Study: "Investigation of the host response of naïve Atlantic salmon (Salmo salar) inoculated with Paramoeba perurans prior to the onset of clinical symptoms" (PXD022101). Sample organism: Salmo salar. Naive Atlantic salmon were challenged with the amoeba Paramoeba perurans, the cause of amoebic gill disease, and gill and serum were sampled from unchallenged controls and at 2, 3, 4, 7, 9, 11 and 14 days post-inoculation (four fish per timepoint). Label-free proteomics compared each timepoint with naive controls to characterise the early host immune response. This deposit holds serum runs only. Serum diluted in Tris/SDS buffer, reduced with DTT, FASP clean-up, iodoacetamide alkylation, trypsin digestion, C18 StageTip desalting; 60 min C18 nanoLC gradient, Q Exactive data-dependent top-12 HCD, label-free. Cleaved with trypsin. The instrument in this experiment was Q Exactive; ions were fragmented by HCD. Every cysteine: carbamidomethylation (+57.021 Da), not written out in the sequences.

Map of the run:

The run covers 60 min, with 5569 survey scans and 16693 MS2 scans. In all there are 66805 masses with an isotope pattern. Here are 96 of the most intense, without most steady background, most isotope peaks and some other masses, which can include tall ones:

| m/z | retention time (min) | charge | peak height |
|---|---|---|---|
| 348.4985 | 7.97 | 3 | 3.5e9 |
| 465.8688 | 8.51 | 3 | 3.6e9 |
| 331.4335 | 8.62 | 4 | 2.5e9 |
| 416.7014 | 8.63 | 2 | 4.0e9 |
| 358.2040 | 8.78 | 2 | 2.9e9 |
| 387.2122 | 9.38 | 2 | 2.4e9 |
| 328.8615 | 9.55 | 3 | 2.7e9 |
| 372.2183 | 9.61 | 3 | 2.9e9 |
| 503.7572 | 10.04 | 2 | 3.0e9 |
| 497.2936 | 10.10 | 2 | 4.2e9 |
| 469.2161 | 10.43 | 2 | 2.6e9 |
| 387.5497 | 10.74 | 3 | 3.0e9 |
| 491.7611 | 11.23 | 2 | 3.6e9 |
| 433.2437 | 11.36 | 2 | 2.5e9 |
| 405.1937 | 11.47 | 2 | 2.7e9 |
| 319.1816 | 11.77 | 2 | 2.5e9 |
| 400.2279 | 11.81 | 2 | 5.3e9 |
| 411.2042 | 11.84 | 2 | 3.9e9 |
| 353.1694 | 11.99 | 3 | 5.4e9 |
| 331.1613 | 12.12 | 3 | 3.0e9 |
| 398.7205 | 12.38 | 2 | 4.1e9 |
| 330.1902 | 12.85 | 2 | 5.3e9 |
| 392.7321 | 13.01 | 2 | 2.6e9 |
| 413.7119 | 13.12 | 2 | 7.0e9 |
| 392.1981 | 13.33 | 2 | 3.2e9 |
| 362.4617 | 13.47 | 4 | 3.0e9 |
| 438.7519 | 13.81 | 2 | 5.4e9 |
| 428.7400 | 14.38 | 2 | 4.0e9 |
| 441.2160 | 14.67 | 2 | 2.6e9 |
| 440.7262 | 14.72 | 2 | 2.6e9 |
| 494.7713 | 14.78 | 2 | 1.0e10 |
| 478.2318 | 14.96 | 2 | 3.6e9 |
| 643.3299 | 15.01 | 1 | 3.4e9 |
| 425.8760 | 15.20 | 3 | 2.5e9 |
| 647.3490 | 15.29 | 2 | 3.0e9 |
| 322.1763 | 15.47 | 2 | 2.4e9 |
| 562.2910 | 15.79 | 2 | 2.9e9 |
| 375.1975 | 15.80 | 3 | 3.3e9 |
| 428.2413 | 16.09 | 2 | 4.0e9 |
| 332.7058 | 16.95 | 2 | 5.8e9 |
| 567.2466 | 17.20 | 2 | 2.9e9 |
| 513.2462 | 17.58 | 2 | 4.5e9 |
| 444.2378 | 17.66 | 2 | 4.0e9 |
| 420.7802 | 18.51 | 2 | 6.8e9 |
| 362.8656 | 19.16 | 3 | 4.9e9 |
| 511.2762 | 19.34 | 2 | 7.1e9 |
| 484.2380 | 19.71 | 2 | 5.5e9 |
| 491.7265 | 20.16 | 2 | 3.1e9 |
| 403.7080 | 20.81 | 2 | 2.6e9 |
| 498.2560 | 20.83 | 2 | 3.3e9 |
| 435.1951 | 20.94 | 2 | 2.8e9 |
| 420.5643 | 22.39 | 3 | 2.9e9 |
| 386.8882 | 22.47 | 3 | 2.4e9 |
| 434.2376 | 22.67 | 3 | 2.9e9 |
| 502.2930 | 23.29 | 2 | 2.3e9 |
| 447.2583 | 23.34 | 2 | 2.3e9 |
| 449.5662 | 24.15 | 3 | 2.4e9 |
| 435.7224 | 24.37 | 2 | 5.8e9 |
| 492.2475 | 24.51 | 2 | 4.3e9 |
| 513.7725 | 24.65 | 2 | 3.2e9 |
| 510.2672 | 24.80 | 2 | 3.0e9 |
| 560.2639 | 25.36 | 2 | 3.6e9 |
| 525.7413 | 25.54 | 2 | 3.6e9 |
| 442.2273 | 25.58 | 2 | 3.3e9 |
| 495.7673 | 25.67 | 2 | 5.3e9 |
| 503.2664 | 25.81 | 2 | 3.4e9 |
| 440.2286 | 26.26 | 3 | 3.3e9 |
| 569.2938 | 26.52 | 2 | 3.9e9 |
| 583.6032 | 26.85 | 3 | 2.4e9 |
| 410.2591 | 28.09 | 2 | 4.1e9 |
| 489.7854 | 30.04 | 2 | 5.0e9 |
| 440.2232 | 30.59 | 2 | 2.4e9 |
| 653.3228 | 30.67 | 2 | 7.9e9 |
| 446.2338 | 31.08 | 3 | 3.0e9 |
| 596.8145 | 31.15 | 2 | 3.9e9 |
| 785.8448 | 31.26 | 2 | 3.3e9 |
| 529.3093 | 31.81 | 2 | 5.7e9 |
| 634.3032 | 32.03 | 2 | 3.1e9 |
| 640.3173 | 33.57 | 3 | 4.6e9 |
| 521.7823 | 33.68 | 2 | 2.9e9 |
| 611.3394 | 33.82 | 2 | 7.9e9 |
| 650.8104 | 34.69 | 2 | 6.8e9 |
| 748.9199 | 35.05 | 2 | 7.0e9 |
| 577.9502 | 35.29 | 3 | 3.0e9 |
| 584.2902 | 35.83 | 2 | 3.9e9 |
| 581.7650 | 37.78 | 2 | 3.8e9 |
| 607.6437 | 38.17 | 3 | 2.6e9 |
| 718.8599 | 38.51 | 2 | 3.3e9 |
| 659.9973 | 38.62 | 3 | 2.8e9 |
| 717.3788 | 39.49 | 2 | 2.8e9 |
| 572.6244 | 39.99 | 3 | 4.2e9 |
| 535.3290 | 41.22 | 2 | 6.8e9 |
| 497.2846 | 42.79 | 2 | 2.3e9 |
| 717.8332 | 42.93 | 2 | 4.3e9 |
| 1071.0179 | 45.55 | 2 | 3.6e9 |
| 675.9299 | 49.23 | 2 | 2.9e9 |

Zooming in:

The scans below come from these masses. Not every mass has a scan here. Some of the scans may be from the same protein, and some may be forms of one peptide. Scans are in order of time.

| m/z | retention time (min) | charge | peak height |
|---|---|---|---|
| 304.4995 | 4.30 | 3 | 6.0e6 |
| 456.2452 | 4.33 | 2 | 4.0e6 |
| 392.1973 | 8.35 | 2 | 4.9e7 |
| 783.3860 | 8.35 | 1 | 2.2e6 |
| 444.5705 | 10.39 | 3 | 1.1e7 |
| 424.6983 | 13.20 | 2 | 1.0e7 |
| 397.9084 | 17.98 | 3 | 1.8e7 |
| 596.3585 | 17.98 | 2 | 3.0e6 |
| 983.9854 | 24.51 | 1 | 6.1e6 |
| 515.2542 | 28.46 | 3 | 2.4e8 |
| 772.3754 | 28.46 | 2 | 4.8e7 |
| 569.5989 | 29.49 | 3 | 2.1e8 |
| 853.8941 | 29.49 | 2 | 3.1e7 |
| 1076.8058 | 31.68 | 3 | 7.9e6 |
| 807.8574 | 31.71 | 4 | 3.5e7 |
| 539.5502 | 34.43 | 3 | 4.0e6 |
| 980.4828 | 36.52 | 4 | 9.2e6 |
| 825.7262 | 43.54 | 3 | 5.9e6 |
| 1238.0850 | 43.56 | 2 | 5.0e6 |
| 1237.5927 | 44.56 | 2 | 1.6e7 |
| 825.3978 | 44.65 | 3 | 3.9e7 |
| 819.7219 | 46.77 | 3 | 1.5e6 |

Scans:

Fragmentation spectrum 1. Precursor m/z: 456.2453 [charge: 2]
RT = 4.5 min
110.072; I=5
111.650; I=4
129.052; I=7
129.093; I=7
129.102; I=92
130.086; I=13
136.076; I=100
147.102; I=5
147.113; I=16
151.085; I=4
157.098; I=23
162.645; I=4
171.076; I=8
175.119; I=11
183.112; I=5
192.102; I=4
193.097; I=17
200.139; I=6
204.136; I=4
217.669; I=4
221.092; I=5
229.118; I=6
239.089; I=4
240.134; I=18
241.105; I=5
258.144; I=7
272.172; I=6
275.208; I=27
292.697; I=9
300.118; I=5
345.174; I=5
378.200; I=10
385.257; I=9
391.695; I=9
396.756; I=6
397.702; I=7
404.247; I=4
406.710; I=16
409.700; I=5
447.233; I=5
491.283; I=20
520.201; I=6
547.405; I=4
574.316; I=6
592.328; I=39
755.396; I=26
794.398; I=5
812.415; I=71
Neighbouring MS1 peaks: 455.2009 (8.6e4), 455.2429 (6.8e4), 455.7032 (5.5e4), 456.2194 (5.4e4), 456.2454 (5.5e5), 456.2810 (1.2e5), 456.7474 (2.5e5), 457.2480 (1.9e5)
Leading candidate: VGYTSEKK (99%)
From: Complement factor H (LOC106595673, A0ABM3CBC1)
Peak annotations:
m/z 129.102: a2
m/z 130.086: y1-NH3
m/z 136.076: Y immonium
m/z 147.113: y1
m/z 157.098: b2
m/z 193.097: internal GY-CO
m/z 221.092: internal GY
m/z 240.134: internal EK-H2O
m/z 258.144: internal EK
m/z 275.208: y2
m/z 345.174: internal SEK
m/z 378.200: y6²⁺
m/z 397.702: y7-H2O²⁺
m/z 404.247: y3
m/z 406.710: y7²⁺
m/z 491.283: y4
m/z 574.316: y5-H2O
m/z 592.328: y5
m/z 755.396: y6
m/z 794.398: y7-H2O
m/z 812.415: y7

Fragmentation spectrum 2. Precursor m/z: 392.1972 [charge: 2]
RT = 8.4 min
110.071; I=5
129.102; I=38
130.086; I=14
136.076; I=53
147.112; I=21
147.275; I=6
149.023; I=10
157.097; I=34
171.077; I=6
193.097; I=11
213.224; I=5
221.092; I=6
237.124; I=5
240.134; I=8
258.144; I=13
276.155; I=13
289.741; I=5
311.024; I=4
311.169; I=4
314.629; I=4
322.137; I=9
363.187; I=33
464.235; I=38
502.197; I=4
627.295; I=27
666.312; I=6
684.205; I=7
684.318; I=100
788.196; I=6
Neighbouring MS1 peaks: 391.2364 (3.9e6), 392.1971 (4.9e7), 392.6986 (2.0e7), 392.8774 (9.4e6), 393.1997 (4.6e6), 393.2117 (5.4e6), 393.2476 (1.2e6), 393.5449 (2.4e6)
Compared with scan 1, this peptide measures about 128.10 Da lighter. The peaks in common include that scan's b2 and y1. Moved by the same mass: that scan's y3 to 276.155 (y2 here), y4 to 363.187 (y3 here), y5 to 464.235 (y4 here), y6 to 627.295 (y5 here), y7 to 684.318 (y6 here).
Leading candidate: VGYTSEK (99%)
From: Complement factor H (LOC106595673, A0ABM3CBC1)
Peak annotations:
m/z 129.102: a2
m/z 130.086: y1-NH3
m/z 136.076: Y immonium
m/z 147.112: y1
m/z 157.097: b2
m/z 193.097: internal GY-CO
m/z 221.092: internal GY
m/z 258.144: y2-H2O
m/z 276.155: y2
m/z 322.137: internal GYT
m/z 363.187: y3
m/z 464.235: y4
m/z 627.295: y5
m/z 666.312: y6-H2O
m/z 684.318: y6

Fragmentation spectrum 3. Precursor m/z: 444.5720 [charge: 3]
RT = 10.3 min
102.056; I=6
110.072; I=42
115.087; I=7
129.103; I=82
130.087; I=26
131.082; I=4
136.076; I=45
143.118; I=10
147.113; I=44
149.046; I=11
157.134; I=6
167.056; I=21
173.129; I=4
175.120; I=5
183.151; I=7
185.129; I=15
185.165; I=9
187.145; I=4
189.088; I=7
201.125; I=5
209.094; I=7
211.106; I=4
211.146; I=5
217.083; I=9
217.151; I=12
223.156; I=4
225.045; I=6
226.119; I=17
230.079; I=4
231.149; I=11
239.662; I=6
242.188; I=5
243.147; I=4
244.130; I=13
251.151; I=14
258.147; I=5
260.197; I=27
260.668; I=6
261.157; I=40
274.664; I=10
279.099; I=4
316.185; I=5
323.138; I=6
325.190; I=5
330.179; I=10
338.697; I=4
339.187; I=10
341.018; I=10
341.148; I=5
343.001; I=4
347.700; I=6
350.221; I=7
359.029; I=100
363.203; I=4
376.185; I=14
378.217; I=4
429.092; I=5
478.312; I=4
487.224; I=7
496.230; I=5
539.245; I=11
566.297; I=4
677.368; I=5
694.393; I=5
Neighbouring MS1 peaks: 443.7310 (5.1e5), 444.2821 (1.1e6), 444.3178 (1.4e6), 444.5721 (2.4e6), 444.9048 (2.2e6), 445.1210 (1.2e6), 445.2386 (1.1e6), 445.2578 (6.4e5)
Leading candidate: KVLHSEVYN(deam)NK (99%)
From: Complement factor H (LOC106595673, A0ABM3CBC1)
Peak annotations:
m/z 102.056: E immonium
m/z 110.072: H immonium
m/z 129.103: y1-H2O
m/z 130.087: y1-NH3
m/z 131.082: y2²⁺
m/z 136.076: Y immonium
m/z 147.113: y1
m/z 211.146: b2-NH3
m/z 231.149: b4-NH3²⁺
m/z 239.662: b4²⁺
m/z 243.147: y2-H2O
m/z 244.130: y2-NH3
m/z 261.157: y2
m/z 274.664: b5-NH3²⁺
m/z 338.697: b6-H2O²⁺
m/z 339.187: b6-NH3²⁺
m/z 347.700: b6²⁺
m/z 350.221: internal VLH
m/z 376.185: y3
m/z 478.312: b4
m/z 487.224: y8-H2O²⁺
m/z 496.230: y8²⁺
m/z 539.245: y4
m/z 677.368: b6-NH3
m/z 694.393: b6

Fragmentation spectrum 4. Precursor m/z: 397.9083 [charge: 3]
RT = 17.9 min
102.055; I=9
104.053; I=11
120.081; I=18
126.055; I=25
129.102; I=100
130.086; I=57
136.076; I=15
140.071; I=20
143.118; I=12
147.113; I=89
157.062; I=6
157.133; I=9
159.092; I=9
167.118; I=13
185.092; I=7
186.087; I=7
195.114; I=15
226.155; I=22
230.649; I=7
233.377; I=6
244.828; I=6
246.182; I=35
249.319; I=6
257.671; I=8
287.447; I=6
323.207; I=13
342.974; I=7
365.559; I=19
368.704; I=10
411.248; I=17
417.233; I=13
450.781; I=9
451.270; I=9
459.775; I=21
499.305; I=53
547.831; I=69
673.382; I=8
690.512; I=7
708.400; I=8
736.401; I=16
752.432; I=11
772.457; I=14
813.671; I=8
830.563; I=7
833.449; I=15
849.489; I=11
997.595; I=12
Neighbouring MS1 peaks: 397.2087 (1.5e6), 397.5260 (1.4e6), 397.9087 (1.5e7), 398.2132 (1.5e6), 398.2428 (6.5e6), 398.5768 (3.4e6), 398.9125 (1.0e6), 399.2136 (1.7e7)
Leading candidate: PPPKVENAIVK (99%)
From: Complement factor H (LOC106595673, A0ABM3CBC1)
Peak annotations:
m/z 102.055: E immonium
m/z 129.102: y1-H2O
m/z 130.086: y1-NH3
m/z 147.113: y1
m/z 167.118: a2
m/z 186.087: internal NA
m/z 195.114: b2
m/z 226.155: internal PK
m/z 246.182: y2
m/z 323.207: internal PPK
m/z 365.559: y10³⁺
m/z 417.233: b8²⁺
m/z 450.781: y8²⁺
m/z 499.305: y9²⁺
m/z 547.831: y10²⁺
m/z 673.382: y6
m/z 772.457: y7
m/z 833.449: b8
m/z 997.595: y9

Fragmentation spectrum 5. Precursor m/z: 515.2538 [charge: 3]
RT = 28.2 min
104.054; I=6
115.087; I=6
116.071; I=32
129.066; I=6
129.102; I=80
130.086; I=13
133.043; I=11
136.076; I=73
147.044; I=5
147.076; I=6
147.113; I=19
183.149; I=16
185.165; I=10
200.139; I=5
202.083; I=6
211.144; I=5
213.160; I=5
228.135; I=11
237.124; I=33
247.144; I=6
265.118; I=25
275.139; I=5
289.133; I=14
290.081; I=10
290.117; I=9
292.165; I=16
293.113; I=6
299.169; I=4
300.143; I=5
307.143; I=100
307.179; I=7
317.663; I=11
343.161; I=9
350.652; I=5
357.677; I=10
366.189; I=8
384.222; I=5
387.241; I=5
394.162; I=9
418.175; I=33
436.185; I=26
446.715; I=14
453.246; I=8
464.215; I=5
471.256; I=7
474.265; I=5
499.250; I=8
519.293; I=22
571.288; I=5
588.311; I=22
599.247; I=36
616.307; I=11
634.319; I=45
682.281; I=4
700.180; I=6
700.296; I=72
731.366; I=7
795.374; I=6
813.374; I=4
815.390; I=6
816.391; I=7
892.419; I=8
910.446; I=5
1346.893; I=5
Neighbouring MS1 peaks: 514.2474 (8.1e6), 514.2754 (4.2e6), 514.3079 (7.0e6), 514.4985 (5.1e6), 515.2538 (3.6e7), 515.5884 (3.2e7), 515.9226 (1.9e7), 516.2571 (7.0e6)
Leading candidate: YKINDPLTYECK (99%)
From: Complement factor H (LOC106595673, A0ABM3CBC1)
Peak annotations:
m/z 129.102: y1-H2O
m/z 130.086: y1-NH3
m/z 133.043: C(cam) immonium
m/z 136.076: Y immonium
m/z 147.113: y1
m/z 183.149: internal PL-CO
m/z 200.139: internal IN-CO
m/z 211.144: internal PL
m/z 228.135: internal IN
m/z 237.124: internal TY-CO
m/z 265.118: internal TY
m/z 275.139: b2-NH3
m/z 289.133: y2-H2O
m/z 290.081: internal EC
m/z 290.117: y2-NH3
m/z 292.165: b2
m/z 293.113: internal YE
m/z 307.143: y2
m/z 317.663: b5²⁺
m/z 343.161: internal IND
m/z 350.652: y5²⁺
m/z 357.677: b6-NH3²⁺
m/z 366.189: b6²⁺
m/z 387.241: b3-H2O
m/z 394.162: internal TYE
m/z 418.175: y3-H2O
m/z 436.185: y3
m/z 446.715: y7-H2O²⁺
m/z 471.256: internal KIND
m/z 519.293: b4
m/z 599.247: y4
m/z 616.307: b5-H2O
m/z 634.319: b5
m/z 682.281: y5-H2O
m/z 700.296: y5
m/z 731.366: b6
m/z 795.374: y6-H2O
m/z 813.374: y6
m/z 892.419: y7-H2O

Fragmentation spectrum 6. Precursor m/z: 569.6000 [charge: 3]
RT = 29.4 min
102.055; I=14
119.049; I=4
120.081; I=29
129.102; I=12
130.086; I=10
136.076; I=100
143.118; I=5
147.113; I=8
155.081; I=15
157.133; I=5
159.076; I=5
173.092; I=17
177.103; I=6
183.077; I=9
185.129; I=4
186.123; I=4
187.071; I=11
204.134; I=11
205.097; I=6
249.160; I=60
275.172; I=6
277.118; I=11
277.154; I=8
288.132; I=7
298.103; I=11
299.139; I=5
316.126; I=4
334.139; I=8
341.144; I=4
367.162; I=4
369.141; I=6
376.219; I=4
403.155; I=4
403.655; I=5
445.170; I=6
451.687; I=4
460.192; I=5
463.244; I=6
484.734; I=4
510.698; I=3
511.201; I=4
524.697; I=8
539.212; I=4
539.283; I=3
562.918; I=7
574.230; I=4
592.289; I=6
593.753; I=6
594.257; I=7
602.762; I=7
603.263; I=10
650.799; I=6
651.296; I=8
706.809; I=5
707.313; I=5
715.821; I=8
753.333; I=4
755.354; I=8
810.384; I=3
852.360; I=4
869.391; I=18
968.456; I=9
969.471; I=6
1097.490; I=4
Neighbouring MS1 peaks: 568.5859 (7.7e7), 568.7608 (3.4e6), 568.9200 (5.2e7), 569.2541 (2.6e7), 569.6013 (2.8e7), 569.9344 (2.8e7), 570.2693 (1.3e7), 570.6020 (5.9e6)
Leading candidate: YIEGFEVNYECRK (99%)
From: Complement factor H (LOC106595673, A0ABM3CBC1)
Peak annotations:
m/z 102.055: E immonium
m/z 120.081: F immonium
m/z 129.102: y1-H2O
m/z 130.086: y1-NH3
m/z 136.076: Y immonium
m/z 147.113: y1
m/z 159.076: internal EG-CO
m/z 177.103: internal GF-CO
m/z 187.071: internal EG
m/z 205.097: internal GF
m/z 249.160: a2
m/z 277.118: internal FE
m/z 277.154: b2
m/z 288.132: y4-NH3²⁺
m/z 334.139: internal EGF
m/z 463.244: y3
m/z 484.734: y7²⁺
m/z 592.289: y4
m/z 651.296: y10²⁺
m/z 706.809: y11-H2O²⁺
m/z 707.313: y11-NH3²⁺
m/z 715.821: y11²⁺
m/z 755.354: y5
m/z 852.360: y6-NH3
m/z 869.391: y6
m/z 968.456: y7
m/z 1097.490: y8

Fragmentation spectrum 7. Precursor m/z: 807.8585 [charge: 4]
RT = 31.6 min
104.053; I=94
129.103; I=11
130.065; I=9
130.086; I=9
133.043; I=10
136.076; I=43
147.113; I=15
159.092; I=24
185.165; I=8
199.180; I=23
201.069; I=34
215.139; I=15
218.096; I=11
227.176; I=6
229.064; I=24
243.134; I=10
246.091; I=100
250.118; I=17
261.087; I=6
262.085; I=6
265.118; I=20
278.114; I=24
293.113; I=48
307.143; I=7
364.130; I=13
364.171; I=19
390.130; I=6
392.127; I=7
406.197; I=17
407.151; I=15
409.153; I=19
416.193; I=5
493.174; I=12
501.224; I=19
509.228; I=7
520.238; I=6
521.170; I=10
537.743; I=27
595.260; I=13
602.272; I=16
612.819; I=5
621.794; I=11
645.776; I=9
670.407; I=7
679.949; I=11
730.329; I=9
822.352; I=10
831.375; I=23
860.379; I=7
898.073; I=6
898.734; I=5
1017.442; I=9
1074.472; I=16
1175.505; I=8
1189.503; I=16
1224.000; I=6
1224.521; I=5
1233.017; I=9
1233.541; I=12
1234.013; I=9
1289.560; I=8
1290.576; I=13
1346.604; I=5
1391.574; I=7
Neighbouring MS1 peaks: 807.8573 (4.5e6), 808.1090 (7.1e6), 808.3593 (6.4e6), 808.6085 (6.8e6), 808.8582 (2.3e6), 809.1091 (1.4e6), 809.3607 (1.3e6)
Leading candidate: MNYELLDSNARPTATCTTN(deam)GWTQTHGCK (99%)
From: Complement factor H (LOC106595673, A0ABM3CBC1)
Peak annotations:
m/z 104.053: M immonium
m/z 129.103: y1-H2O
m/z 130.086: y1-NH3
m/z 133.043: C(cam) immonium
m/z 136.076: Y immonium
m/z 147.113: y1
m/z 159.092: W immonium
m/z 199.180: internal LL-CO
m/z 215.139: internal EL-CO
m/z 218.096: a2
m/z 227.176: internal LL
m/z 229.064: b2-NH3
m/z 243.134: internal EL
m/z 246.091: b2
m/z 250.118: internal NY-CO
m/z 262.085: internal TC
m/z 265.118: internal YE-CO
m/z 278.114: internal NY
m/z 293.113: internal YE
m/z 307.143: y2
m/z 364.171: y3
m/z 392.127: b3-NH3
m/z 406.197: internal YEL
m/z 409.153: b3
m/z 416.193: y7²⁺
m/z 501.224: y4
m/z 509.228: y8²⁺
m/z 520.238: internal NYEL
m/z 521.170: b4-NH3
m/z 537.743: y9²⁺
m/z 595.260: y10²⁺
m/z 602.272: y5
m/z 645.776: y11²⁺
m/z 730.329: y6
m/z 822.352: y22³⁺
m/z 831.375: y7
m/z 1017.442: y8
m/z 1074.472: y9
m/z 1175.505: y21²⁺
m/z 1189.503: y10
m/z 1224.521: y22-NH3²⁺
m/z 1233.017: y22²⁺
m/z 1289.560: y23²⁺
m/z 1290.576: y11
m/z 1391.574: y12

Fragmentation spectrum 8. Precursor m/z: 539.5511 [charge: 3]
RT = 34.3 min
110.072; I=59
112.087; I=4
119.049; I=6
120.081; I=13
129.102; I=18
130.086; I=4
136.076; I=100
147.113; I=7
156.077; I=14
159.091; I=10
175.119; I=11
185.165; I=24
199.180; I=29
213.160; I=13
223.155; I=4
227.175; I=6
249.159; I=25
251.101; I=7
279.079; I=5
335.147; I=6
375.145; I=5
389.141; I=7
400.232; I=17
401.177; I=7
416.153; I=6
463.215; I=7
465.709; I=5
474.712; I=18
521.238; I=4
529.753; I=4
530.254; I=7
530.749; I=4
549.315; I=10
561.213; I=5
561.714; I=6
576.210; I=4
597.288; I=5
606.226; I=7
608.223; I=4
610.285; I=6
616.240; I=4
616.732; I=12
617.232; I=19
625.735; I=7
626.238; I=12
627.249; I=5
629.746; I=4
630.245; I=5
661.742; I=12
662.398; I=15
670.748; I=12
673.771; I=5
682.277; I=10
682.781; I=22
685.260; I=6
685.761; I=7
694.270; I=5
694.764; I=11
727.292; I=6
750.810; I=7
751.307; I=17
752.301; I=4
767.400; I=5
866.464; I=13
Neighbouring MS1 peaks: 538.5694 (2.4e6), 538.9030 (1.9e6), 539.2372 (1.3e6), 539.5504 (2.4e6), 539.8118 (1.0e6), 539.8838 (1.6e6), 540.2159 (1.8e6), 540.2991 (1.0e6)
Leading candidate: YIEGFEVNYECR with a calcium ion in place of two protons (+37.947 Da); the site is not settled (75%)
From: Complement factor H (LOC106595673, A0ABM3CBC1), if the peptide is right
Peak annotations:
m/z 112.087: R-NH3 immonium
m/z 120.081: F immonium
m/z 136.076: Y immonium
m/z 175.119: y1
m/z 249.159: a2
m/z 335.147: y2
m/z 463.215: b4
m/z 606.226: y9²⁺
m/z 610.285: b5
m/z 627.249: y4
m/z 661.742: y10-H2O²⁺
m/z 670.748: y10²⁺
m/z 727.292: y11²⁺

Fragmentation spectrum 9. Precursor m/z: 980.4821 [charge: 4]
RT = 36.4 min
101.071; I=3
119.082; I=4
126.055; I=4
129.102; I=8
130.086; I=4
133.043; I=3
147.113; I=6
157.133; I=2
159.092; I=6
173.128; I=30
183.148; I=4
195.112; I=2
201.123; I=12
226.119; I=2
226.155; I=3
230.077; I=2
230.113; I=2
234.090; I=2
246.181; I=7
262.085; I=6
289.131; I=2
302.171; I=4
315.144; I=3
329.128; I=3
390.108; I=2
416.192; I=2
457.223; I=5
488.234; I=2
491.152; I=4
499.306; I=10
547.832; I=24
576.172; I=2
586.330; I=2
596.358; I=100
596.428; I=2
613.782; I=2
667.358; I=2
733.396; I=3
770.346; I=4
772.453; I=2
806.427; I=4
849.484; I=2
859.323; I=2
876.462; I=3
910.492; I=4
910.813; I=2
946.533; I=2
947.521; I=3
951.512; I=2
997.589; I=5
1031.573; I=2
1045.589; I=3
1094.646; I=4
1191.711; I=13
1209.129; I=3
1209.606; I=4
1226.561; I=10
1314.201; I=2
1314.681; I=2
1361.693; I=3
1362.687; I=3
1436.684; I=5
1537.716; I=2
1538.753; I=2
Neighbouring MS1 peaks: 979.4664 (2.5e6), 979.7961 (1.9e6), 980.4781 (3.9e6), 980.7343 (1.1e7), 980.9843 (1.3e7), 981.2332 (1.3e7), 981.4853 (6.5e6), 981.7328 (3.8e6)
Compared with scan 4, the neutral mass is about 2727.20 Da heavier. Recurring here: scan 4's y1, y2, y7, y9, y9²⁺ and y10²⁺.
Leading candidate: TVTCNDGEWQTPLPACKPQGVICDPPPKVENAIVK (90%)
From: Complement factor H (LOC106595673, A0ABM3CBC1)
Peak annotations:
m/z 101.071: Q immonium
m/z 129.102: y1-H2O
m/z 130.086: y1-NH3
m/z 133.043: C(cam) immonium
m/z 147.113: y1
m/z 159.092: W immonium
m/z 173.128: a2
m/z 195.112: internal PP
m/z 201.123: b2
m/z 226.119: internal PQ
m/z 226.155: internal KP
m/z 230.077: internal ND
m/z 230.113: internal QT
m/z 234.090: internal TC-CO
m/z 246.181: y2
m/z 262.085: internal TC
m/z 289.131: internal CK
m/z 302.171: b3
m/z 315.144: internal WQ
m/z 329.128: internal PAC
m/z 390.108: internal CND
m/z 416.192: internal WQT
m/z 457.223: internal PACK
m/z 491.152: internal TCND
m/z 499.306: y9²⁺
m/z 547.832: y10²⁺
m/z 596.358: y11²⁺
m/z 667.358: internal PLPACK
m/z 772.453: y7
m/z 806.427: y22³⁺
m/z 859.323: b8-H2O
m/z 876.462: y24³⁺
m/z 997.589: y9
m/z 1094.646: y10
m/z 1191.711: y11
m/z 1209.129: y22²⁺
m/z 1314.201: y24²⁺

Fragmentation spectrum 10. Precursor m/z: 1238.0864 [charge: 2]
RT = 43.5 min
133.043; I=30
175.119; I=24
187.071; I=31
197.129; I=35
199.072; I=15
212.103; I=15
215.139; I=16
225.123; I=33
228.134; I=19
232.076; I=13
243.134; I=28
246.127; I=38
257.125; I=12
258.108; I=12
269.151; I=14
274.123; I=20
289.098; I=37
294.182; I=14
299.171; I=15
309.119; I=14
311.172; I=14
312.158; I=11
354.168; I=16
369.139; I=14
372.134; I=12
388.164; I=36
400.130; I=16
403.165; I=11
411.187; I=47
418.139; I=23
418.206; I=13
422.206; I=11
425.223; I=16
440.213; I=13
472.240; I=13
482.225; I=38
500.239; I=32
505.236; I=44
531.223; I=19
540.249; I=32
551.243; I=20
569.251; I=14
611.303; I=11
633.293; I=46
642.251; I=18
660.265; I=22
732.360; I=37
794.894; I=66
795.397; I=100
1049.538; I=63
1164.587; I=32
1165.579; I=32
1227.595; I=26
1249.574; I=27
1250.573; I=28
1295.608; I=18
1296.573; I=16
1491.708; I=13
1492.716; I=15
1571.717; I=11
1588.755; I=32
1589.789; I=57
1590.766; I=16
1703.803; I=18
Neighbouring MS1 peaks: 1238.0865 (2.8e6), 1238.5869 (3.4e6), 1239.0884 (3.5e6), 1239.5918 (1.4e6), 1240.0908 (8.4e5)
Leading candidate: EIEGACINPPVMN(deam)GFIVQSNER (95%)
From: Complement factor H (LOC106595673, A0ABM3CBC1)
Peak annotations:
m/z 133.043: C(cam) immonium
m/z 175.119: y1
m/z 215.139: a2
m/z 225.123: b2-H2O
m/z 243.134: b2
m/z 258.108: internal EGA
m/z 289.098: internal GAC
m/z 294.182: internal PPV
m/z 354.168: b3-H2O
m/z 388.164: internal CIN
m/z 403.165: internal VMN(deam)G
m/z 411.187: b4-H2O
m/z 418.139: internal EGAC
m/z 418.206: y3
m/z 425.223: internal PPVM
m/z 472.240: a5
m/z 482.225: b5-H2O
m/z 500.239: b5
m/z 505.236: y4
m/z 540.249: internal PPVMN(deam)
m/z 633.293: y5
m/z 642.251: b6-H2O
m/z 660.265: b6
m/z 732.360: y6
m/z 794.894: y14²⁺
m/z 795.397: y14²⁺ isotope
m/z 1049.538: y9
m/z 1295.608: y11
m/z 1491.708: y13
m/z 1492.716: y13 isotope

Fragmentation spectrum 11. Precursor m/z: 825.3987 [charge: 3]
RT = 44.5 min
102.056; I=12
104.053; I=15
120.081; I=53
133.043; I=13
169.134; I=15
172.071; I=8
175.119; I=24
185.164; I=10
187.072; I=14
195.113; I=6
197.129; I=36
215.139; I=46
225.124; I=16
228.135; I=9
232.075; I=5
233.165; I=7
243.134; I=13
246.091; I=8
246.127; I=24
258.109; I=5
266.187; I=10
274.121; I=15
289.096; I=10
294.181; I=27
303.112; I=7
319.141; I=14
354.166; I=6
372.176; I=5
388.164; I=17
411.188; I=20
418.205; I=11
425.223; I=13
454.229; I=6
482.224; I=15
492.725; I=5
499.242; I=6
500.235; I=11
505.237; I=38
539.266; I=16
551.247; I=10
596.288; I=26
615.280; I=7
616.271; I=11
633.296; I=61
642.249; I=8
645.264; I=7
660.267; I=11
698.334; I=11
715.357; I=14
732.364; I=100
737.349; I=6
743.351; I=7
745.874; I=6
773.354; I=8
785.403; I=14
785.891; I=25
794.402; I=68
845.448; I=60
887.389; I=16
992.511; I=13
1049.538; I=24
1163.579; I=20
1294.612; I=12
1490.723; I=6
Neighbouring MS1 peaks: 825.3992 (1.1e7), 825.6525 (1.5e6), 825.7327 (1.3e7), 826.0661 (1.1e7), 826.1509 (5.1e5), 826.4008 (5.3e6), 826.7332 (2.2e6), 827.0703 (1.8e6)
Relative to scan 10, this peptide measures about 0.98 Da lighter. Shared peaks include that scan's b5, b6, y1, y3, y4, y5, y6 and y9. Shifted by that mass, divided by the ion's charge: that scan's y11 to 1294.612, y14²⁺ to 794.402.
Leading candidate: EIEGACINPPVMNGFIVQSNER (99%)
From: Complement factor H (LOC106595673, A0ABM3CBC1)
Peak annotations:
m/z 102.056: a1
m/z 104.053: M immonium
m/z 120.081: F immonium
m/z 133.043: C(cam) immonium
m/z 169.134: internal PV-CO
m/z 172.071: internal NG
m/z 175.119: y1
m/z 187.072: internal EG
m/z 195.113: internal PP
m/z 197.129: internal PV
m/z 215.139: a2
m/z 225.124: b2-H2O
m/z 228.135: internal IN
m/z 232.075: internal AC
m/z 243.134: b2
m/z 246.091: internal MN
m/z 246.127: internal CI-CO
m/z 258.109: internal EGA
m/z 274.121: internal CI
m/z 289.096: internal GAC
m/z 294.181: internal PPV
m/z 303.112: internal MNG
m/z 319.141: internal NGF
m/z 354.166: b3-H2O
m/z 372.176: b3
m/z 388.164: internal CIN
m/z 411.188: b4-H2O
m/z 418.205: y3
m/z 425.223: internal PPVM
m/z 482.224: b5-H2O
m/z 500.235: b5
m/z 505.237: y4
m/z 539.266: internal PPVMN
m/z 596.288: internal PPVMNG
m/z 615.280: y5-H2O
m/z 616.271: y5-NH3
m/z 633.296: y5
m/z 642.249: b6-H2O
m/z 660.267: b6
m/z 732.364: y6
m/z 745.874: y13²⁺
m/z 773.354: b7
m/z 785.403: y14-H2O²⁺
m/z 785.891: y14-NH3²⁺
m/z 794.402: y14²⁺
m/z 845.448: y7
m/z 887.389: b8
m/z 992.511: y8
m/z 1049.538: y9
m/z 1163.579: y10
m/z 1294.612: y11

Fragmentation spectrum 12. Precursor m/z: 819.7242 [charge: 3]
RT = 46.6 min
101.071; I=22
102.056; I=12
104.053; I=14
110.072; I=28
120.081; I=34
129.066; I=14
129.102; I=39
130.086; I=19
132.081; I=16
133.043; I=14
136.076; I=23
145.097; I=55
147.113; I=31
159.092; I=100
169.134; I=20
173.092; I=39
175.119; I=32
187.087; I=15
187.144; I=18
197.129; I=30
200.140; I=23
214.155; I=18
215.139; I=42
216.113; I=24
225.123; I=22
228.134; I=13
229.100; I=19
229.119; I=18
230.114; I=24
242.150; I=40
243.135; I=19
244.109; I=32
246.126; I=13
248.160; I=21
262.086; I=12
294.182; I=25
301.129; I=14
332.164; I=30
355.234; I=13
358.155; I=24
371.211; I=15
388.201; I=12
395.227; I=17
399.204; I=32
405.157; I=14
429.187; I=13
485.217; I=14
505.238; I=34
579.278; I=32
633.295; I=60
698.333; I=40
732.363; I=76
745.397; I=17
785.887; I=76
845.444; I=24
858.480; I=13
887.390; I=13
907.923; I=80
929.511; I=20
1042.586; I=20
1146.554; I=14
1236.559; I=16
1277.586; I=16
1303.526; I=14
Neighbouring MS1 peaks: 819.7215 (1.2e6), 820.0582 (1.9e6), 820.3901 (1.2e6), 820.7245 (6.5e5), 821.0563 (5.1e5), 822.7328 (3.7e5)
Leading candidate: EIEGACINPPVMN(-nh3)GFIVQSNER (40%)
From: Complement factor H (LOC106595673, A0ABM3CBC1), if the peptide is right
Peak annotations:
m/z 101.071: Q immonium
m/z 102.056: a1
m/z 104.053: M immonium
m/z 120.081: F immonium
m/z 133.043: C(cam) immonium
m/z 175.119: y1
m/z 215.139: a2
m/z 225.123: b2-H2O
m/z 243.135: b2
m/z 294.182: internal PPV
m/z 485.217: internal CINP
m/z 505.238: y4
m/z 633.295: y5
m/z 732.363: y6
m/z 785.887: y14²⁺
m/z 845.444: y7
m/z 887.390: b8
m/z 1146.554: y10
m/z 1277.586: y11

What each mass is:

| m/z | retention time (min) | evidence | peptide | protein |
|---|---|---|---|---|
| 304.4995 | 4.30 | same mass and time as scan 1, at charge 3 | VGYTSEKK | Complement factor H (A0ABM3CBC1) |
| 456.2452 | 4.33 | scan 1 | VGYTSEKK | Complement factor H (A0ABM3CBC1) |
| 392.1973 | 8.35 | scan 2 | VGYTSEK | Complement factor H (A0ABM3CBC1) |
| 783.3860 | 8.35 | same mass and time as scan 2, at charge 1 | VGYTSEK | Complement factor H (A0ABM3CBC1) |
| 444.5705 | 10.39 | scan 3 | KVLHSEVYN(deam)NK | Complement factor H (A0ABM3CBC1) |
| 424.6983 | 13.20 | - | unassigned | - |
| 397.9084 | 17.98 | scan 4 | PPPKVENAIVK | Complement factor H (A0ABM3CBC1) |
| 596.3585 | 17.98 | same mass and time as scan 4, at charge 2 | PPPKVENAIVK | Complement factor H (A0ABM3CBC1) |
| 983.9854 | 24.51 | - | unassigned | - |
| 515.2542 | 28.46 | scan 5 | YKINDPLTYECK | Complement factor H (A0ABM3CBC1) |
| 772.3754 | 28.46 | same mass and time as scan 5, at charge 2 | YKINDPLTYECK | Complement factor H (A0ABM3CBC1) |
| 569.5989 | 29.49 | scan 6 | YIEGFEVNYECRK | Complement factor H (A0ABM3CBC1) |
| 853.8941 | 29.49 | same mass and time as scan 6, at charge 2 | YIEGFEVNYECRK | Complement factor H (A0ABM3CBC1) |
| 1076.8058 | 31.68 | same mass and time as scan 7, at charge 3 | MNYELLDSNARPTATCTTN(deam)GWTQTHGCK | Complement factor H (A0ABM3CBC1) |
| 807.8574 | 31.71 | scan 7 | MNYELLDSNARPTATCTTN(deam)GWTQTHGCK | Complement factor H (A0ABM3CBC1) |
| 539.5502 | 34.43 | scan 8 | YIEGFEVNYECR with a calcium ion in place of two protons (+37.947 Da); the site is not settled (uncertain) | Complement factor H (A0ABM3CBC1), if the peptide is right |
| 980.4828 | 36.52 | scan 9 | TVTCNDGEWQTPLPACKPQGVICDPPPKVENAIVK | Complement factor H (A0ABM3CBC1) |
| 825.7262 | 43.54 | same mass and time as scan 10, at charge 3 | EIEGACINPPVMN(deam)GFIVQSNER | Complement factor H (A0ABM3CBC1) |
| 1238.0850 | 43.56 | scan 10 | EIEGACINPPVMN(deam)GFIVQSNER | Complement factor H (A0ABM3CBC1) |
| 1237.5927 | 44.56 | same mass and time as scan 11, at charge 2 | EIEGACINPPVMNGFIVQSNER | Complement factor H (A0ABM3CBC1) |
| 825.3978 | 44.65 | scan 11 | EIEGACINPPVMNGFIVQSNER | Complement factor H (A0ABM3CBC1) |
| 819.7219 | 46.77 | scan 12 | EIEGACINPPVMN(-nh3)GFIVQSNER (only a guess) | Complement factor H (A0ABM3CBC1), if the peptide is right |

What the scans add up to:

- Scans 1, 2, 3, 4, 5, 6, 7, 9, 10 and 11: 9 peptides of Complement factor H (LOC106595673, A0ABM3CBC1). These scans cover residues 412-473, 531-541, 550-592 and 599-611 of its 825 residues. Scans 8 and 12 may belong here too.